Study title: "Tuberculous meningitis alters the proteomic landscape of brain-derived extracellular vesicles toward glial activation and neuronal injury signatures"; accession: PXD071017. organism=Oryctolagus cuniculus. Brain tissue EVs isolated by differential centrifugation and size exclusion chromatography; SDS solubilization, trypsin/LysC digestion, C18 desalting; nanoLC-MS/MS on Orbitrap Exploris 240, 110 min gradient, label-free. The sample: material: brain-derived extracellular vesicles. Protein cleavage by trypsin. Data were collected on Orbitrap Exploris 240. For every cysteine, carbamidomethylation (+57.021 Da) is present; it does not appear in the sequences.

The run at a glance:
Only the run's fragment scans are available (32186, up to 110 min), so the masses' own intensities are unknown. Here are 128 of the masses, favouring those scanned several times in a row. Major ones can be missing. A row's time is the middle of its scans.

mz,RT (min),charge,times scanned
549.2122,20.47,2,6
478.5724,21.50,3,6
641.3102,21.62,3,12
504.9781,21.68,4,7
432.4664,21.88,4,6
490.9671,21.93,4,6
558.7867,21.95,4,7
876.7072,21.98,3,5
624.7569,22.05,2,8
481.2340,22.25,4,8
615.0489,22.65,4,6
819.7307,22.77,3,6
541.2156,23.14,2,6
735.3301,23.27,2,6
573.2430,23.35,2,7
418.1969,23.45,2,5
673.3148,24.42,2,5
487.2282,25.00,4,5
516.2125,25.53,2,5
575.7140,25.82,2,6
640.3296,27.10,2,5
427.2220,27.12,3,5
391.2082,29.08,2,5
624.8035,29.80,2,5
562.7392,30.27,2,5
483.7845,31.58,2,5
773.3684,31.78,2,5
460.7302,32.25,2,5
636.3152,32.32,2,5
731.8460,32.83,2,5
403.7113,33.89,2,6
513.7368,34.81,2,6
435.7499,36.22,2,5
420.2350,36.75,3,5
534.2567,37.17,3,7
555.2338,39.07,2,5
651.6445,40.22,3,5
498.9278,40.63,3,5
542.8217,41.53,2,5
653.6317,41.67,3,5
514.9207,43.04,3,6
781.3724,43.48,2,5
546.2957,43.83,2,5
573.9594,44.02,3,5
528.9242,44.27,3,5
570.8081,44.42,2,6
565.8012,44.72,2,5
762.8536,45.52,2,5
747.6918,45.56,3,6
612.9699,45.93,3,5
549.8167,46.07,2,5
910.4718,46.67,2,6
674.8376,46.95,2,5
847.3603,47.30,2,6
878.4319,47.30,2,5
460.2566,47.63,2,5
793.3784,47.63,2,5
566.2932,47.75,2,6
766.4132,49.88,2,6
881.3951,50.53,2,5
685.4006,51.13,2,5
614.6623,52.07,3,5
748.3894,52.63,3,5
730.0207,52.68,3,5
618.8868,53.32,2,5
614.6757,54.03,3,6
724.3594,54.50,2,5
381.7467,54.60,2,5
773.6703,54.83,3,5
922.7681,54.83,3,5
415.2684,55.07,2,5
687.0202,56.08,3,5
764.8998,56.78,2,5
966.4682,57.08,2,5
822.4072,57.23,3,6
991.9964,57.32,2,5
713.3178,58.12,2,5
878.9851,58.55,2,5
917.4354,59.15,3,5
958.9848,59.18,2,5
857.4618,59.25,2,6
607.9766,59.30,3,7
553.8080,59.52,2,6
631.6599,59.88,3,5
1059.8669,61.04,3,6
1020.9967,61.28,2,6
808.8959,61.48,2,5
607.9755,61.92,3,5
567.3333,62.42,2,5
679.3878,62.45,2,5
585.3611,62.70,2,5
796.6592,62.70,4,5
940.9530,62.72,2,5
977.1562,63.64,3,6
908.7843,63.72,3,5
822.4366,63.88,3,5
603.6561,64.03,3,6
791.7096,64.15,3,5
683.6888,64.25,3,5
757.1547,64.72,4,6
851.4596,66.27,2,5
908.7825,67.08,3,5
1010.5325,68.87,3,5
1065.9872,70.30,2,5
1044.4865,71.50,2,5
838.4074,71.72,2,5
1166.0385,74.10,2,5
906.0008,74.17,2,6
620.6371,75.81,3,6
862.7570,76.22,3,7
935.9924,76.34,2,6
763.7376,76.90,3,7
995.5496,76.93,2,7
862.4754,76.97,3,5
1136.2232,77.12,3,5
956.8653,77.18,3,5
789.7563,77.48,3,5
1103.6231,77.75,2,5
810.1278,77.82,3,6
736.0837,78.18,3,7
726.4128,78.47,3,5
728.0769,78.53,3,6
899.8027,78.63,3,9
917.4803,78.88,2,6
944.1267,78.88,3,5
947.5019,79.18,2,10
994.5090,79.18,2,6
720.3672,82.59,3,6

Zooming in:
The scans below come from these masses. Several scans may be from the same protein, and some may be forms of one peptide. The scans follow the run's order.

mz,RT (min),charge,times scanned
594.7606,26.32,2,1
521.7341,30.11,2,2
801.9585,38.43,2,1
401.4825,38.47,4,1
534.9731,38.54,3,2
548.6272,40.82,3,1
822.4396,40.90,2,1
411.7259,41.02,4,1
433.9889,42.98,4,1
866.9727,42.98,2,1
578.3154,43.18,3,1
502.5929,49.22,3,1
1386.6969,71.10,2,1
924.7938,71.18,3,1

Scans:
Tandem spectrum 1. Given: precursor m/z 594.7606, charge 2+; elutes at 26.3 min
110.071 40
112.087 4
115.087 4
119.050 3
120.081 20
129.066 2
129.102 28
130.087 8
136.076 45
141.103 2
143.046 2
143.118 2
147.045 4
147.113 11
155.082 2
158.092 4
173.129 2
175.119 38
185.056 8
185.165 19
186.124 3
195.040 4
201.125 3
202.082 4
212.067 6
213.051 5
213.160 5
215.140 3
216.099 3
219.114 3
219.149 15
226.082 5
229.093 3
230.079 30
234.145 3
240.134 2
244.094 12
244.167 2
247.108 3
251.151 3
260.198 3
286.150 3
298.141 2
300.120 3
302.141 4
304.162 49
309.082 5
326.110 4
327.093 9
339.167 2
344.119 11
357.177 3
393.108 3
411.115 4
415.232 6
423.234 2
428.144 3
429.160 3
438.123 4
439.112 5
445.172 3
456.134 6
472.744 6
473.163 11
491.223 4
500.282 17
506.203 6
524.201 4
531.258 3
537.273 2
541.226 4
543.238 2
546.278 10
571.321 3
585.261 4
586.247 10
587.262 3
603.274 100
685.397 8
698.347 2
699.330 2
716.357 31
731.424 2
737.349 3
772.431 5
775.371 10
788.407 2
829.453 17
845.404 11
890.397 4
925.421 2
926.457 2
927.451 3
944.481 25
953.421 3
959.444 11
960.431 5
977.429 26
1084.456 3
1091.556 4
Candidate sequences:
1) DNNELPSDER (firm)
Peak assignments:
immonium R-NH3 112.087
y1-NH3 158.092
y1 175.119
a2 202.082
b2-H2O 212.067
b2-NH3 213.051
int NE-CO 216.099
int NE-H2O 226.082
int NN 229.093
b2 230.079
int NE 244.094
y2-H2O 286.150
int PSD 300.120
y5²⁺ 302.141
y2 304.162
b3-H2O 326.110
b3-NH3 327.093
int NEL-H2O 339.167
b3 344.119
int NEL 357.177
int PSDE 429.160
b4-NH3 456.134
b4 473.163
y5-H2O 585.261
b5 586.247
y5 603.274
y6-H2O 698.347
y6-NH3 699.330
y6 716.357
y7 845.404
y8 959.444

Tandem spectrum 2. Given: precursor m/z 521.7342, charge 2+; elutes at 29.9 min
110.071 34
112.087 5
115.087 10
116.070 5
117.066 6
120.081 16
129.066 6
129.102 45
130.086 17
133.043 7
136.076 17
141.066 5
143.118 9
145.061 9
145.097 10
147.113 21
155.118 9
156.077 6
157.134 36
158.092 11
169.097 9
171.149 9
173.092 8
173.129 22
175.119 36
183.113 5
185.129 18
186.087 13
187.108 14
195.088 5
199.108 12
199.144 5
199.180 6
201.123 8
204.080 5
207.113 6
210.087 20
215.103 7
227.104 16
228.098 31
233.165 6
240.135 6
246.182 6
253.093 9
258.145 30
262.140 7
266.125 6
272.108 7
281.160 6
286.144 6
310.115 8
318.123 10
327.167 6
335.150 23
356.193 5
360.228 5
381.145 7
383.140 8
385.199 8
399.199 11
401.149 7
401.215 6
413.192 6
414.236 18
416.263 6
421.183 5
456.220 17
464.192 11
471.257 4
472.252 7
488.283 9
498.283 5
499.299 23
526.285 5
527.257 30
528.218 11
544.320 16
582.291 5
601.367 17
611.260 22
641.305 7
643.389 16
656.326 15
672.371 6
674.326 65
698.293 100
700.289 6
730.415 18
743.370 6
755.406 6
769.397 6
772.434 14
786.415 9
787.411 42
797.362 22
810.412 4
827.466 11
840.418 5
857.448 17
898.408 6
Candidate sequences:
1) GSTVSFECR (firm)
Peak assignments:
immonium R-NH3 112.087
a2 117.066
immonium F 120.081
immonium C(cam) 133.043
b2 145.061
y1-NH3 158.092
y1 175.119
b3-H2O 228.098
y2-NH3 318.123
b4-H2O 327.167
y2 335.150
y3 464.192
y4 611.260
y5 698.293
y6 797.362
y7 898.408

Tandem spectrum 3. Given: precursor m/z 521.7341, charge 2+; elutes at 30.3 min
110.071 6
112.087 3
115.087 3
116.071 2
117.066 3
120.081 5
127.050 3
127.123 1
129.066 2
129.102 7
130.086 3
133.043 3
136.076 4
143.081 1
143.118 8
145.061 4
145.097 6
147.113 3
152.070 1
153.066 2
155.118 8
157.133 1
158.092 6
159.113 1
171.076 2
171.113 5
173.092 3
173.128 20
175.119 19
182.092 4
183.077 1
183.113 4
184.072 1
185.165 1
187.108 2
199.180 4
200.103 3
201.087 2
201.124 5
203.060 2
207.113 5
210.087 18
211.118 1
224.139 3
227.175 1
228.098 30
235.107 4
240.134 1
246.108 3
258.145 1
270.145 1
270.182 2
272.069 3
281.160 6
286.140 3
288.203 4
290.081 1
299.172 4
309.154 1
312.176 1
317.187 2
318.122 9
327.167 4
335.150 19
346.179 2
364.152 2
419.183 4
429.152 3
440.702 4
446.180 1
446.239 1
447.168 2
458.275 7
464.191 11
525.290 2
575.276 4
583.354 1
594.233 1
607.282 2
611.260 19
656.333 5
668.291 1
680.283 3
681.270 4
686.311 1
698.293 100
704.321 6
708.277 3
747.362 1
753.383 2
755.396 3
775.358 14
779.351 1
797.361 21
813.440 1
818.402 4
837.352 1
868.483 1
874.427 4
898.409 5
Same precursor as scan 2 and at about the same time. Shared peaks include scan 2's b2, y1, y2, y3, y4, y5, y6 and y7.
Candidate sequences:
1) GSTVSFECR (firm)
Peak assignments:
immonium R-NH3 112.087
a2 117.066
immonium F 120.081
b2-H2O 127.050
immonium C(cam) 133.043
b2 145.061
y1-NH3 158.092
int VS-CO 159.113
int TV-CO 173.128
y1 175.119
int TV-H2O 183.113
int VS 187.108
int TV 201.124
int SF-CO 207.113
b3-H2O 228.098
int SF 235.107
b3 246.108
int EC-H2O 272.069
int EC 290.081
y2-NH3 318.122
b4-H2O 327.167
y2 335.150
int SFE 364.152
y7-H2O²⁺ 440.702
y3-H2O 446.180
y3-NH3 447.168
y3 464.191
y4-NH3 594.233
y4 611.260
y5-H2O 680.283
y5-NH3 681.270
y5 698.293
y6-H2O 779.351
y6 797.361
y7 898.409

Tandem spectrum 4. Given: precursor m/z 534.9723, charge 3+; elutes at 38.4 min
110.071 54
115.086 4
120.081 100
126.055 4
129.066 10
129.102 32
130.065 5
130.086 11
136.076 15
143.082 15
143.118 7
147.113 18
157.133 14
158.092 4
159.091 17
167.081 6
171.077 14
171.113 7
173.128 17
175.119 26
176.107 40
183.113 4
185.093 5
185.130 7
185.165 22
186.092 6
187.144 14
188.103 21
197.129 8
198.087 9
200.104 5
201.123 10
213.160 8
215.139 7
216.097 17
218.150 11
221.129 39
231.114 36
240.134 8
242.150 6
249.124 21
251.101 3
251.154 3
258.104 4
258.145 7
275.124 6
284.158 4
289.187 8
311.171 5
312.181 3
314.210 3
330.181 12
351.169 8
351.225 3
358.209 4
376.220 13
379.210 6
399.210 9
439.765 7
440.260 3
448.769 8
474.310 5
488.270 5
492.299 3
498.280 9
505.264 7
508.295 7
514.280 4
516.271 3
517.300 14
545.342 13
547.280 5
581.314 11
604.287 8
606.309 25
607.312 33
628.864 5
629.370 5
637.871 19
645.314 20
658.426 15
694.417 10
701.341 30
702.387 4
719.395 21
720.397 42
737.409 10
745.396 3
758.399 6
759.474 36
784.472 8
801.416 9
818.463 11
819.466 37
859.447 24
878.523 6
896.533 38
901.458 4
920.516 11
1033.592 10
Candidate sequences:
1) NTLGAIHHTIAVTVR (firm)
Peak assignments:
immonium H 110.071
y1-NH3 158.092
y1 175.119
a2 188.103
b2-H2O 198.087
b2 216.097
int LGA 242.150
b3-H2O 311.171
y3-NH3 358.209
int GAIH 379.210
y8-H2O²⁺ 439.765
y8-NH3²⁺ 440.260
y8²⁺ 448.769
y9-H2O²⁺ 508.295
y9²⁺ 517.300
y5 545.342
y12-H2O²⁺ 628.864
y12-H2O²⁺ 13C 629.370
y12²⁺ 637.871
y6 658.426
y13²⁺ 694.417
y7 759.474
y8-H2O 878.523
y8 896.533
y9 1033.592

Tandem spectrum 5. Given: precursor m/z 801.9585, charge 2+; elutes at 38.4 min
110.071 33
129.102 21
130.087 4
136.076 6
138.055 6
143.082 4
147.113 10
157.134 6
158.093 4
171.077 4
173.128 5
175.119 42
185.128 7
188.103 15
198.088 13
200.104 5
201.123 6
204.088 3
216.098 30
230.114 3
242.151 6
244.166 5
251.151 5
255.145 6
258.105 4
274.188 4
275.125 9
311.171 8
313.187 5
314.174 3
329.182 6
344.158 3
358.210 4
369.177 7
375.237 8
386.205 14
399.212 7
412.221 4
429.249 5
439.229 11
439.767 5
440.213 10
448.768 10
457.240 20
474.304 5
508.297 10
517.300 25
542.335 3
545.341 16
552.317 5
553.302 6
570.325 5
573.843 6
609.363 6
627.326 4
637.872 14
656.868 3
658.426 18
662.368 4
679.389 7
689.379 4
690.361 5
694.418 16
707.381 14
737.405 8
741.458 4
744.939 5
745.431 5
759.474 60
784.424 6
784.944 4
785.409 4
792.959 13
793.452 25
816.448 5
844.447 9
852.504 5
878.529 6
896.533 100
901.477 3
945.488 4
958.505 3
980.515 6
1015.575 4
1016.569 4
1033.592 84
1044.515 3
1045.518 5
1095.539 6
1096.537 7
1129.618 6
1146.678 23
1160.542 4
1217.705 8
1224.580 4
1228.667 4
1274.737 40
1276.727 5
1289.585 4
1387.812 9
The same neutral mass as scan 4, in a different charge state and at about the same time. Shared peaks include that scan's y6, y7, y8, y8²⁺, y9, y9²⁺, y12²⁺ and y13²⁺.
Candidate sequences:
1) NTLGAIHHTIAVTVR (firm)
Peak assignments:
immonium H 110.071
int AI-CO 157.134
y1-NH3 158.093
int VT-CO 173.128
y1 175.119
int AI 185.128
a2 188.103
b2-H2O 198.088
int VT 201.123
b2 216.098
int LGA 242.151
int IH 251.151
y2 274.188
int HH 275.125
b3-H2O 311.171
b3 329.182
y3-NH3 358.210
b4-NH3 369.177
y3 375.237
b4 386.205
a5 429.249
b5-H2O 439.229
y8-H2O²⁺ 439.767
b5-NH3 440.213
y8²⁺ 448.768
b5 457.240
y4 474.304
y9-H2O²⁺ 508.297
y9²⁺ 517.300
a6 542.335
y5 545.341
b6-H2O 552.317
b6-NH3 553.302
b6 570.325
y10²⁺ 573.843
y11²⁺ 609.363
y12²⁺ 637.872
y6 658.426
a7 679.389
b7-H2O 689.379
b7-NH3 690.361
y13²⁺ 694.418
b7 707.381
y7-H2O 741.458
y14²⁺ 744.939
y7 759.474
precursor-H2O²⁺ 792.959
precursor-NH3²⁺ 793.452
a8 816.448
b8 844.447
y8-H2O 878.529
y8 896.533
b9 945.488
y9-H2O 1015.575
y9-NH3 1016.569
y9 1033.592
b11 1129.618
y10 1146.678
y11 1217.705
b12 1228.667
y12 1274.737
y13 1387.812

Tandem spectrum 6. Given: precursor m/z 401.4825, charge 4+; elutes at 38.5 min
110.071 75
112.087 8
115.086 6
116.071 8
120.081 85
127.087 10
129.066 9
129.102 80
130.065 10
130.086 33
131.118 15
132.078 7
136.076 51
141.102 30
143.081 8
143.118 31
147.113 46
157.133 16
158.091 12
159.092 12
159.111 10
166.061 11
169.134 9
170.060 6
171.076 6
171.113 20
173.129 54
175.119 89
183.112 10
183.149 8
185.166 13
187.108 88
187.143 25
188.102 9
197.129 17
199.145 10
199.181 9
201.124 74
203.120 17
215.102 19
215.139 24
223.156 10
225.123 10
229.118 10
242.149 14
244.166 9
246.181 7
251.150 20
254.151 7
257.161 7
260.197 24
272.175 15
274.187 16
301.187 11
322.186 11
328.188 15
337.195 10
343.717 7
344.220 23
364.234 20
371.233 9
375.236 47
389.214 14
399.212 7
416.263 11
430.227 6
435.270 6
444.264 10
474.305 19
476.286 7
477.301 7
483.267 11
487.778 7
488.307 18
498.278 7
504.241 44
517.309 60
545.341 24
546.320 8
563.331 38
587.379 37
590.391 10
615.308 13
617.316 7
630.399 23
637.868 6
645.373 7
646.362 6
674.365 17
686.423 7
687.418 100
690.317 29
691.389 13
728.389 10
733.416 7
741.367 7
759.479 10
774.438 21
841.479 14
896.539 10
Same neutral mass as scan 5, in a different charge state and at about the same time. Recurring here: scan 5's y2, y3, y4, y5, y7, y8, y9²⁺ and y12²⁺.
Candidate sequences:
1) NTLGAIHHTIAVTVR (firm)
Peak assignments:
immonium H 110.071
immonium R-NH3 112.087
y1-NH3 158.091
y1 175.119
a2 188.102
y2-NH3 257.161
y2 274.187
a3 301.187
y7-H2O²⁺ 371.233
y3 375.236
y4 474.305
y9²⁺ 517.309
y5 545.341
y12²⁺ 637.868
y7 759.479
y8 896.539

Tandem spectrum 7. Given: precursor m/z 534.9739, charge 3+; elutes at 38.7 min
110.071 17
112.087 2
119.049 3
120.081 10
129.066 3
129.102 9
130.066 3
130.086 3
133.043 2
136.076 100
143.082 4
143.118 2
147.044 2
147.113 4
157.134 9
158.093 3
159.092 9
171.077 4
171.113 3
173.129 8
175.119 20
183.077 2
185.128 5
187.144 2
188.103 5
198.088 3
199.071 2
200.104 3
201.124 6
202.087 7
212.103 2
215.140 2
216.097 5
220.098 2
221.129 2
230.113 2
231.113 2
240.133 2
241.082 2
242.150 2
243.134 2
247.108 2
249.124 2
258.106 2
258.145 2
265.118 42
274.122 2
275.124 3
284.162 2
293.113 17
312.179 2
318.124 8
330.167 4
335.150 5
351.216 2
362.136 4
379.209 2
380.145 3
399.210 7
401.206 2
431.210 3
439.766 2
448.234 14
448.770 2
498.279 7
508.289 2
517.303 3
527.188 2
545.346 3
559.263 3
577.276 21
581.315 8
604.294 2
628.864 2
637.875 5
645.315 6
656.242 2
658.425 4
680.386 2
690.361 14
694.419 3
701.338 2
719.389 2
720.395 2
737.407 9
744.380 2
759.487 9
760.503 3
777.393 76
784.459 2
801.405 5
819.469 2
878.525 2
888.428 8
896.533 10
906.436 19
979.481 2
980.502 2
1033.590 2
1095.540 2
The same neutral mass as scan 6, at another charge and at about the same time. The peaks in common include that scan's y1, y5, y7, y8, y9²⁺ and y12²⁺.
Candidate sequences:
1) NTLGAIHHTIAVTVR (firm)
Peak assignments:
immonium H 110.071
immonium R-NH3 112.087
y1-NH3 158.093
y1 175.119
a2 188.103
b2-H2O 198.088
b2-NH3 199.071
b2 216.097
y8-H2O²⁺ 439.766
y8²⁺ 448.770
y9-H2O²⁺ 508.289
y9²⁺ 517.303
y5 545.346
y12-H2O²⁺ 628.864
y12²⁺ 637.875
y6 658.425
b7-NH3 690.361
y13²⁺ 694.419
y7 759.487
y8-H2O 878.525
y8 896.533
y9 1033.590

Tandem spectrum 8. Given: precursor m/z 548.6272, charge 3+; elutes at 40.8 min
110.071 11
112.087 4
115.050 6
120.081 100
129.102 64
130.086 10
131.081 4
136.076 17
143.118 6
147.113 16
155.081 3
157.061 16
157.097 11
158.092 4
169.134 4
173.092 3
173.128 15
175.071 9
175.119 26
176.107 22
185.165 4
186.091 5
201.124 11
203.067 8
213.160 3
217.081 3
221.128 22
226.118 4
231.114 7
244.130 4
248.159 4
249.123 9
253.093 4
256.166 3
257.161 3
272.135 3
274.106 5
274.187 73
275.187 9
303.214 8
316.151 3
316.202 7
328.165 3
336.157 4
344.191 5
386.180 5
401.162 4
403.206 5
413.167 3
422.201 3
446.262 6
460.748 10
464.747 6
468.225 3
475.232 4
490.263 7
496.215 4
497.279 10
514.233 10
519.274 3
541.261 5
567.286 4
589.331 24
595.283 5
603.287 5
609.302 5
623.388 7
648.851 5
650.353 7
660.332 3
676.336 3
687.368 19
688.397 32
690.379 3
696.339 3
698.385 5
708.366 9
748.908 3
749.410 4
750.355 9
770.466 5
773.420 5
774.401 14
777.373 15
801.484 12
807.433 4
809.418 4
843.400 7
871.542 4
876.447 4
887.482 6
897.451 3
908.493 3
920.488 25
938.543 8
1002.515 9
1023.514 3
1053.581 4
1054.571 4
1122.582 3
Candidate sequences:
1) FTVDKDHLVVTDVR (firm)
Peak assignments:
immonium H 110.071
immonium R-NH3 112.087
immonium F 120.081
y1-NH3 158.092
y1 175.119
a2 221.128
b2-H2O 231.114
b2 249.123
y2-NH3 257.161
y2 274.187
int TVD 316.151
b7²⁺ 422.201
y4 490.263
int DKDH 496.215
b9-H2O²⁺ 519.274
y5 589.331
y11²⁺ 648.851
y6 688.397
y12²⁺ 698.385
y13²⁺ 748.908
y13²⁺ 13C 749.410
y7 801.484
b7 843.400
y8 938.543

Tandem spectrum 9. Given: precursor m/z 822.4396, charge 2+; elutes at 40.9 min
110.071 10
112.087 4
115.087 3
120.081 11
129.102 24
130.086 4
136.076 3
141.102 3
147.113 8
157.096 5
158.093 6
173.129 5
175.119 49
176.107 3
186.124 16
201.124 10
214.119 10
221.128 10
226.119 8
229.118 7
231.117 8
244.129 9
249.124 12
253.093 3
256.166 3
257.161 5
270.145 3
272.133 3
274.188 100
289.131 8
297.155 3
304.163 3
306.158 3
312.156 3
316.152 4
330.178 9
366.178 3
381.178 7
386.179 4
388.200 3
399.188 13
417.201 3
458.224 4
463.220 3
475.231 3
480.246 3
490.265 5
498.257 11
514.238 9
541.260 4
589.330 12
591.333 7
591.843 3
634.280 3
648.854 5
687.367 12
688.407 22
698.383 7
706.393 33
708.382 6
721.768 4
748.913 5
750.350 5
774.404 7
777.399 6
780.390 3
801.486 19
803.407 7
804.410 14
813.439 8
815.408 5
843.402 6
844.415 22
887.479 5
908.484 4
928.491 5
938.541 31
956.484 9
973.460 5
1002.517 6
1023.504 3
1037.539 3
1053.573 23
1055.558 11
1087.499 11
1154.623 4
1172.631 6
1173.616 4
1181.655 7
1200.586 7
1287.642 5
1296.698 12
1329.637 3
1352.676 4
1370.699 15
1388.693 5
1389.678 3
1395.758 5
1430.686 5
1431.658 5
The same neutral mass as scan 8, in a different charge state and at about the same time. Recurring here: scan 8's y4, y5, y6, y7, y8, y11²⁺, y12²⁺ and y13²⁺.
Candidate sequences:
1) FTVDKDHLVVTDVR (firm)
Peak assignments:
immonium H 110.071
immonium R-NH3 112.087
immonium F 120.081
y1-NH3 158.093
int TV-CO 173.129
y1 175.119
int TV 201.124
a2 221.128
b2-H2O 231.117
int DK 244.129
b2 249.124
int DH 253.093
y2-NH3 257.161
y2 274.188
int TVD 316.152
b3-H2O 330.178
int DHL 366.178
int VDKD 458.224
b4 463.220
y4 490.265
y5 589.330
y10²⁺ 591.333
y11²⁺ 648.854
y6 688.407
y12²⁺ 698.383
y13²⁺ 748.913
y7 801.486
precursor-H2O²⁺ 813.439
a7 815.408
b7 843.402
a8 928.491
y8 938.541
b8 956.484
b9-H2O 1037.539
y9 1053.573
b9 1055.558
b10 1154.623
y10 1181.655
y11 1296.698
b12-H2O 1352.676
b12 1370.699
y12 1395.758
Likely interfering peptide: NVTELNEPLSNEER/2 at m/z 822.39, with b2 214.119, y2 304.163, y5 634.280, y7 844.415, y8 973.460, y9 1087.499, y10 1200.586, y11 1329.637, y12 1430.686

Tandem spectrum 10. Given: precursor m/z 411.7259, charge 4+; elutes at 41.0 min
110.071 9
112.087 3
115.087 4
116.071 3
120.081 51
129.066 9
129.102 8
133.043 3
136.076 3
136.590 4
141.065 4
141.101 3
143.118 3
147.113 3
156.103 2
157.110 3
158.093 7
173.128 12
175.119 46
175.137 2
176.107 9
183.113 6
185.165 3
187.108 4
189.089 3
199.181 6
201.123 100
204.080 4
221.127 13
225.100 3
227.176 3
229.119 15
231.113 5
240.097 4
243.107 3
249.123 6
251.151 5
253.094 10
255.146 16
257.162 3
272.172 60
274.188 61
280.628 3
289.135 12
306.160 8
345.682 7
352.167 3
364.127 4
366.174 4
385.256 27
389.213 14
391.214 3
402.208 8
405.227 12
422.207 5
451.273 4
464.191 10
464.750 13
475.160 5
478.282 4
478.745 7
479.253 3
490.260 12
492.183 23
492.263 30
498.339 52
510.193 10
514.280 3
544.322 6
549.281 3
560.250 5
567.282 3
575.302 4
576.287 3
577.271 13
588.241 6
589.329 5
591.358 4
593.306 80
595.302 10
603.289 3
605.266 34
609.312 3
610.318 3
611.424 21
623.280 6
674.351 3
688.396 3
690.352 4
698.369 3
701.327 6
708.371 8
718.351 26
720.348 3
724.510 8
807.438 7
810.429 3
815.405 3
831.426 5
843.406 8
Same neutral mass as scan 9, in a different charge state and at about the same time. Shared peaks include that scan's b2, b7, y1, y2, y4, y5 and y6.
Candidate sequences:
1) FTVDKDHLVVTDVR (firm)
Peak assignments:
immonium H 110.071
immonium R-NH3 112.087
immonium F 120.081
y1-H2O 157.110
y1-NH3 158.093
y1 175.119
a2 221.127
b2-H2O 231.113
b2 249.123
y2-NH3 257.162
y2 274.188
int DHL 366.174
y3 389.213
b7²⁺ 422.207
b8²⁺ 478.745
y4 490.260
y5 589.329
y6 688.396
a7 815.405
b7 843.406
Likely interfering peptide: EQDHIIIIPR/3 at m/z 411.90, with y2 272.172, y3 385.256, y4 498.339, b4 510.193, y5 611.424, b5 623.280, y6 724.510

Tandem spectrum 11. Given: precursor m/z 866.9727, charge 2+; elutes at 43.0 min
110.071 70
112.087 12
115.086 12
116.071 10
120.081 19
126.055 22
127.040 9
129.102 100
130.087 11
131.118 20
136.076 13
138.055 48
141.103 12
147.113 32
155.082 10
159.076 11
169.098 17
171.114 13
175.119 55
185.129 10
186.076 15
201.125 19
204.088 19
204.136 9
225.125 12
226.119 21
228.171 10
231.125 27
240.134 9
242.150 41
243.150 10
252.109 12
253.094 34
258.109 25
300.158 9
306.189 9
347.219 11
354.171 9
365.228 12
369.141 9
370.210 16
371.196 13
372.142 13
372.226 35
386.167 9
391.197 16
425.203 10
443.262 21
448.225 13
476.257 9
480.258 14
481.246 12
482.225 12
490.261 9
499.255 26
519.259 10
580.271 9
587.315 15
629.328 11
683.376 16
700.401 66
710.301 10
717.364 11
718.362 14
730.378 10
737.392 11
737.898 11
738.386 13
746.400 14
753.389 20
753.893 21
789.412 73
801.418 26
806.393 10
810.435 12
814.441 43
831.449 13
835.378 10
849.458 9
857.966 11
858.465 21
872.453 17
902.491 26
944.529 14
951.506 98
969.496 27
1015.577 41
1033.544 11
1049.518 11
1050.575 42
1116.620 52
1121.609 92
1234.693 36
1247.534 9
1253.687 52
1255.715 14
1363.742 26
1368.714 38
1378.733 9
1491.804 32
Candidate sequences:
1) VKHDHTLIPTVMWR (firm)
Peak assignments:
immonium H 110.071
immonium R-NH3 112.087
y1 175.119
b2 228.171
b3-H2O 347.219
b3 365.228
b4 480.258
b6 718.362
y12²⁺ 753.389
y12²⁺ 13C 753.893
y6 789.412
b7 831.449
precursor-H2O²⁺ 857.966
precursor-NH3²⁺ 858.465
y7 902.491
b8 944.529
y8 1015.577
y9 1116.620
y10 1253.687
y11 1368.714

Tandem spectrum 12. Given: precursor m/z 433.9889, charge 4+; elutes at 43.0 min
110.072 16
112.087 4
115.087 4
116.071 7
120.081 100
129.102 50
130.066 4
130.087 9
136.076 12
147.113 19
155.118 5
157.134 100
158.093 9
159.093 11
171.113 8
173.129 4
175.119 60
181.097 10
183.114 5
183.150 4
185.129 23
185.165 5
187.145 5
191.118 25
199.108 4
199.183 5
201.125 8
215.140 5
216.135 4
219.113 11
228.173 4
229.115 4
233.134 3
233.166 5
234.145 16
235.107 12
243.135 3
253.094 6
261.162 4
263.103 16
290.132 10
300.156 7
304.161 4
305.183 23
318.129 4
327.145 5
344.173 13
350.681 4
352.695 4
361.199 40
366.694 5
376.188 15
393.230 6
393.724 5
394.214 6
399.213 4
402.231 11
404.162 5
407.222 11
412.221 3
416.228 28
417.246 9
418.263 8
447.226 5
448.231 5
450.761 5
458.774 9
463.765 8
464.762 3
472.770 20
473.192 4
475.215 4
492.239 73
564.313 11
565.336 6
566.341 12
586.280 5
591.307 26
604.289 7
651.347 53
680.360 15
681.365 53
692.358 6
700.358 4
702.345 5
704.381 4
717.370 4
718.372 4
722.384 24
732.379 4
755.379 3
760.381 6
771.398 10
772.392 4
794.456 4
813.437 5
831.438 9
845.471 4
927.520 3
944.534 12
Same neutral mass as scan 11, in a different charge state and at about the same time. Recurring here: that scan's b2, b6, b8 and y1.
Candidate sequences:
1) VKHDHTLIPTVMWR (firm)
Peak assignments:
immonium H 110.072
immonium R-NH3 112.087
y1-NH3 158.093
immonium W 159.093
y1 175.119
b2 228.173
b5-H2O²⁺ 300.156
y2-NH3 344.173
b6-H2O²⁺ 350.681
y2 361.199
b7-H2O²⁺ 407.222
b7²⁺ 416.228
b8-H2O²⁺ 463.765
b8²⁺ 472.770
y3-NH3 475.215
y3 492.239
y4 591.307
y5 692.358
b6-H2O 700.358
b6 718.372
y6-H2O 771.398
b7-H2O 813.437
b8 944.534
Likely interfering peptide: ALDFIASK/2 at m/z 432.74, with y1 147.113, b2 185.129, y2 234.145, y3 305.183, y4 418.263, b4 447.226, y5 565.336, y6 680.360

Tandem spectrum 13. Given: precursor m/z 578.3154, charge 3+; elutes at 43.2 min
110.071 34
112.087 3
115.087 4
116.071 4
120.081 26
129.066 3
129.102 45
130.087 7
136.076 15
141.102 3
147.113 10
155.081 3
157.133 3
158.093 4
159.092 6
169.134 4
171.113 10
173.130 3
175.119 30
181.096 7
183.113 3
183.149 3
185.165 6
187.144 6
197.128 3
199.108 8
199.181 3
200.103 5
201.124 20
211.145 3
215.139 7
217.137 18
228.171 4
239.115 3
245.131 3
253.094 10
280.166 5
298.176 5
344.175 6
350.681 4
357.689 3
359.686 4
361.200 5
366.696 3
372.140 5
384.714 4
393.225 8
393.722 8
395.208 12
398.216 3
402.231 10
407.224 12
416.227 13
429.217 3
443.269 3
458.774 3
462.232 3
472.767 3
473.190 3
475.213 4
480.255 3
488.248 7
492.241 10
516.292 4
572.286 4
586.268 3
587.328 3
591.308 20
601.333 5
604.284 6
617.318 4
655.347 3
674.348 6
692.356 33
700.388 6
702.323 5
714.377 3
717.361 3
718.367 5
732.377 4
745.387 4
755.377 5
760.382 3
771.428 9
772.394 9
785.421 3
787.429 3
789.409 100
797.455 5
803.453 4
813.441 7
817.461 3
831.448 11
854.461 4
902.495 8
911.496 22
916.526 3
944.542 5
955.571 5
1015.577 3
The same neutral mass as scan 12, at another charge and at about the same time. Shared peaks include scan 12's b7²⁺, b8, b8²⁺, y1, y2, y3, y4 and y5.
Candidate sequences:
1) VKHDHTLIPTVMWR (firm)
Peak assignments:
immonium H 110.071
immonium R-NH3 112.087
y1-NH3 158.093
immonium W 159.092
int PT-CO 171.113
int TV-CO 173.130
y1 175.119
int PT-H2O 181.096
int TV-H2O 183.113
int TL-CO 187.144
int TL-H2O 197.128
int PT 199.108
int TV 201.124
b2-NH3 211.145
int TL 215.139
b2 228.171
int HT 239.115
int HD 253.094
int PTV-H2O 280.166
int PTV 298.176
y2-NH3 344.175
b6-H2O²⁺ 350.681
b6²⁺ 359.686
y2 361.200
y6²⁺ 395.208
b7-H2O²⁺ 407.224
b7²⁺ 416.227
int PTVM 429.217
b8²⁺ 472.767
y3-NH3 475.213
b4 480.255
y3 492.241
y4 591.308
b5 617.318
y5-H2O 674.348
y5 692.356
b6 718.367
y6 789.409
a7 803.453
b7-H2O 813.441
b7 831.448
y7 902.495
b8 944.542
y8 1015.577

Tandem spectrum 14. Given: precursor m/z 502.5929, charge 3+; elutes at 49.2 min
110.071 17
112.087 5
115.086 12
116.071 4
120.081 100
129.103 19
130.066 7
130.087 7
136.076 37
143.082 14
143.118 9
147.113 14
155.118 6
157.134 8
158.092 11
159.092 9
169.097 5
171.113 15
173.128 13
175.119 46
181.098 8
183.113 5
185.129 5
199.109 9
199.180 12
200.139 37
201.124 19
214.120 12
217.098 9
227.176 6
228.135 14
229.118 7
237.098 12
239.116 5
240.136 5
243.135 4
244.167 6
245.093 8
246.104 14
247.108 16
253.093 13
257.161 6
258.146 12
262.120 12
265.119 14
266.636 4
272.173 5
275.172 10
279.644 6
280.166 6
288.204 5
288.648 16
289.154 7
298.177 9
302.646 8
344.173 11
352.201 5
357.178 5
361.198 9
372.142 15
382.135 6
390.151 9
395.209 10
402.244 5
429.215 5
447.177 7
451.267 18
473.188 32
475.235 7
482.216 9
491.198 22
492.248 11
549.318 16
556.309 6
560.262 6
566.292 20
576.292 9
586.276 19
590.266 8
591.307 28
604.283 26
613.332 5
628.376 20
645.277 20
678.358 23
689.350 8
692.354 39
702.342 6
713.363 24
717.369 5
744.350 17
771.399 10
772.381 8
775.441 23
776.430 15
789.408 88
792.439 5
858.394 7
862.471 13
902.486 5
Relative to scan 13, this peptide measures about 227.17 Da lighter. Shared peaks include that scan's y1, y2, y4, y5, y6, y6²⁺ and y7. Shifted by that mass, divided by the ion's charge: scan 13's b4 to 253.093 (b2 here), b5 to 390.151 (b3 here), b6 to 491.198 (b4 here), b6²⁺ to 246.104 (b4²⁺ here), b7 to 604.283 (b5 here).
Candidate sequences:
1) HDHTLIPTVMWR (firm)
Peak assignments:
immonium H 110.071
immonium R-NH3 112.087
y1-NH3 158.092
immonium W 159.092
y1 175.119
b4-H2O²⁺ 237.098
b4²⁺ 246.104
b2 253.093
int PTV-H2O 280.166
int PTV 298.177
b5²⁺ 302.646
y2-NH3 344.173
int HTL 352.201
y2 361.198
b3-H2O 372.142
b3 390.151
y6²⁺ 395.209
int PTVM 429.215
b4-H2O 473.188
b4 491.198
a5 576.292
b5-H2O 586.276
y4 591.307
b5 604.283
y5 692.354
b6 717.369
y6-H2O 771.399
y6-NH3 772.381
y6 789.408
y7 902.486
Likely interfering peptide: AAALEFLNR/2 at m/z 502.78, with b2 143.082, b3 214.120, y3 402.244, y4 549.318, y5 678.358

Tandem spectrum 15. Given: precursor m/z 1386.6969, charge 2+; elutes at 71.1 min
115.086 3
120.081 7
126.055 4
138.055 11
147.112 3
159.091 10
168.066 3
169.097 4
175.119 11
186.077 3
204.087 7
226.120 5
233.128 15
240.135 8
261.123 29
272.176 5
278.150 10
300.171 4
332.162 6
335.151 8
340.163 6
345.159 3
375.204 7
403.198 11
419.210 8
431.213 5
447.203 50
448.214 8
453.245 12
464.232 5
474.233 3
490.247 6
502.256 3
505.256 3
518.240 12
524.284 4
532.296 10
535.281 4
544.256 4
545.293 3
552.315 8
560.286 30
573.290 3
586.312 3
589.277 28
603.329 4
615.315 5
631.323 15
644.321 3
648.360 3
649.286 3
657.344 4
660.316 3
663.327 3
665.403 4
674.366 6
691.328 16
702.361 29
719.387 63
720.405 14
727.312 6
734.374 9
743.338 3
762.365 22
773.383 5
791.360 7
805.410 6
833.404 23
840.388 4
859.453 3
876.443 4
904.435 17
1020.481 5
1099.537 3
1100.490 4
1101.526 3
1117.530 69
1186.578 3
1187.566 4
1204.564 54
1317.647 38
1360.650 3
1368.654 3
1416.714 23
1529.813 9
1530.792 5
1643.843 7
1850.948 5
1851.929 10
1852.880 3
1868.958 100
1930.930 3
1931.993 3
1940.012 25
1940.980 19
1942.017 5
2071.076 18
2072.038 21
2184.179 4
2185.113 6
Candidate sequences:
1) AAPYWIMAPQNLVLSPGEDGTLICR (firm)
Peak assignments:
a2 115.086
immonium W 159.091
int AP 169.097
y1 175.119
int PQ 226.120
int PY-CO 233.128
b3 240.135
int PY 261.123
int WI-CO 272.176
int WI 300.171
int APY 332.162
y2 335.151
int PQN 340.163
a4 375.204
b4 403.198
int WIM 431.213
int PYW 447.203
int PQNL 453.245
int APYW 518.240
int PQNLV 552.315
int PYWI 560.286
b5 589.277
int PQNLVL 665.403
a6 674.366
int PYWIM 691.328
b6 702.361
y6 719.387
int PYWIMA 762.365
a7 805.410
b7 833.404
a8 876.443
b8 904.435
y9 1020.481
y10 1117.530
y11 1204.564
y12 1317.647
y13 1416.714
y14 1529.813
y15 1643.843
y17-H2O 1850.948
y17-NH3 1851.929
y17 1868.958

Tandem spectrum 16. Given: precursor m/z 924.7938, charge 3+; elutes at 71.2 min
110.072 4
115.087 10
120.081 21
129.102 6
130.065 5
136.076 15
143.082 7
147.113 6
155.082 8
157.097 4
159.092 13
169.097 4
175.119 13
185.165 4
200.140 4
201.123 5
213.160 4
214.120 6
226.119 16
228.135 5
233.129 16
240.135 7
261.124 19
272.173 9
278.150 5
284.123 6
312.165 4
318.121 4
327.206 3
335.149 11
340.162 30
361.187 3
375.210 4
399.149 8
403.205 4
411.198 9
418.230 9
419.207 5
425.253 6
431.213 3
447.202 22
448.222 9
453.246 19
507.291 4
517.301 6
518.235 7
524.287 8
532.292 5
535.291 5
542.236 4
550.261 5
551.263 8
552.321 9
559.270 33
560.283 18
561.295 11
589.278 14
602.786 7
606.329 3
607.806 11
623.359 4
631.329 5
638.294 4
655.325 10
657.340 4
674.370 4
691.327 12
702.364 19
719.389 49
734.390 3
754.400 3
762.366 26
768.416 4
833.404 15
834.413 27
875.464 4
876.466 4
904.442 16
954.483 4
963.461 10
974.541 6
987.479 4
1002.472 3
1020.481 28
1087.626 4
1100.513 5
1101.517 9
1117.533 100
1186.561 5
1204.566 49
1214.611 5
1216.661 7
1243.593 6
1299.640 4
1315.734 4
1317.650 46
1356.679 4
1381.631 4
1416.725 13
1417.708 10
The same neutral mass as scan 15, at another charge and at about the same time. Shared peaks include that scan's y1, y2, y6, y9, y10, y11, y12 and y13.
Candidate sequences:
1) AAPYWIMAPQNLVLSPGEDGTLICR (good)
Peak assignments:
a2 115.087
immonium Y 136.076
b2 143.082
int PG 155.082
immonium W 159.092
int AP 169.097
y1 175.119
int LV-CO 185.165
int NL-CO 200.140
int LS 201.123
int LV 213.160
int PQ 226.119
int NL 228.135
int PY-CO 233.129
b3 240.135
int PY 261.124
int PGE 284.123
y2-NH3 318.121
int NLV 327.206
y2 335.149
int PQN 340.162
int PGED 399.149
int APQN 411.198
y3-NH3 431.213
int PYW 447.202
int PQNL 453.246
y10-H2O²⁺ 550.261
y10²⁺ 559.270
b5 589.278
y11²⁺ 602.786
a6 674.370
int PYWIM 691.327
b6 702.364
y6 719.389
b7 833.404
y7 834.413
b8 904.442
y8 963.461
y9-H2O 1002.472
y9 1020.481
y10-NH3 1100.513
y10 1117.533
y11-H2O 1186.561
y11 1204.566
b11 1243.593
y12-H2O 1299.640
y12 1317.650
b12 1356.679
y13 1416.725
Likely interfering peptide: LGFSEVELVQMVVDGVK/2 at m/z 924.99, with y1 147.113, y4 418.230, y5 517.301, b7 762.366, y8 875.464, y9 974.541, y10 1087.626, y11 1216.661, y12 1315.734

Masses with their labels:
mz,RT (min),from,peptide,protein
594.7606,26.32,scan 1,DNNELPSDER,NRCAM
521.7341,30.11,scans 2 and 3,GSTVSFECR,NRCAM
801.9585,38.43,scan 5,NTLGAIHHTIAVTVR,NRCAM
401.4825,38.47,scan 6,NTLGAIHHTIAVTVR,NRCAM
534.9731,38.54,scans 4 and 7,NTLGAIHHTIAVTVR,NRCAM
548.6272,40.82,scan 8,FTVDKDHLVVTDVR,NRCAM
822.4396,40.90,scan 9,FTVDKDHLVVTDVR,NRCAM
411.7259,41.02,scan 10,FTVDKDHLVVTDVR,NRCAM
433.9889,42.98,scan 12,VKHDHTLIPTVMWR,NRCAM
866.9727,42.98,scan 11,VKHDHTLIPTVMWR,NRCAM
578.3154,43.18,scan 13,VKHDHTLIPTVMWR,NRCAM
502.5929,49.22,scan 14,HDHTLIPTVMWR,NRCAM
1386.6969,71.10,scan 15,AAPYWIMAPQNLVLSPGEDGTLICR,NRCAM
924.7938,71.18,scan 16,AAPYWIMAPQNLVLSPGEDGTLICR,NRCAM

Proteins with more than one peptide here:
- Scans 1, 2, 3, 4, 5, 6, 7, 8, 9, 10, 11, 12, 13, 14, 15 and 16: 7 peptides of Neuronal cell adhesion molecule (NRCAM, A0A5F9DCZ1). These scans cover residues 344-383, 560-582 and 584-607 of its 1305 residues.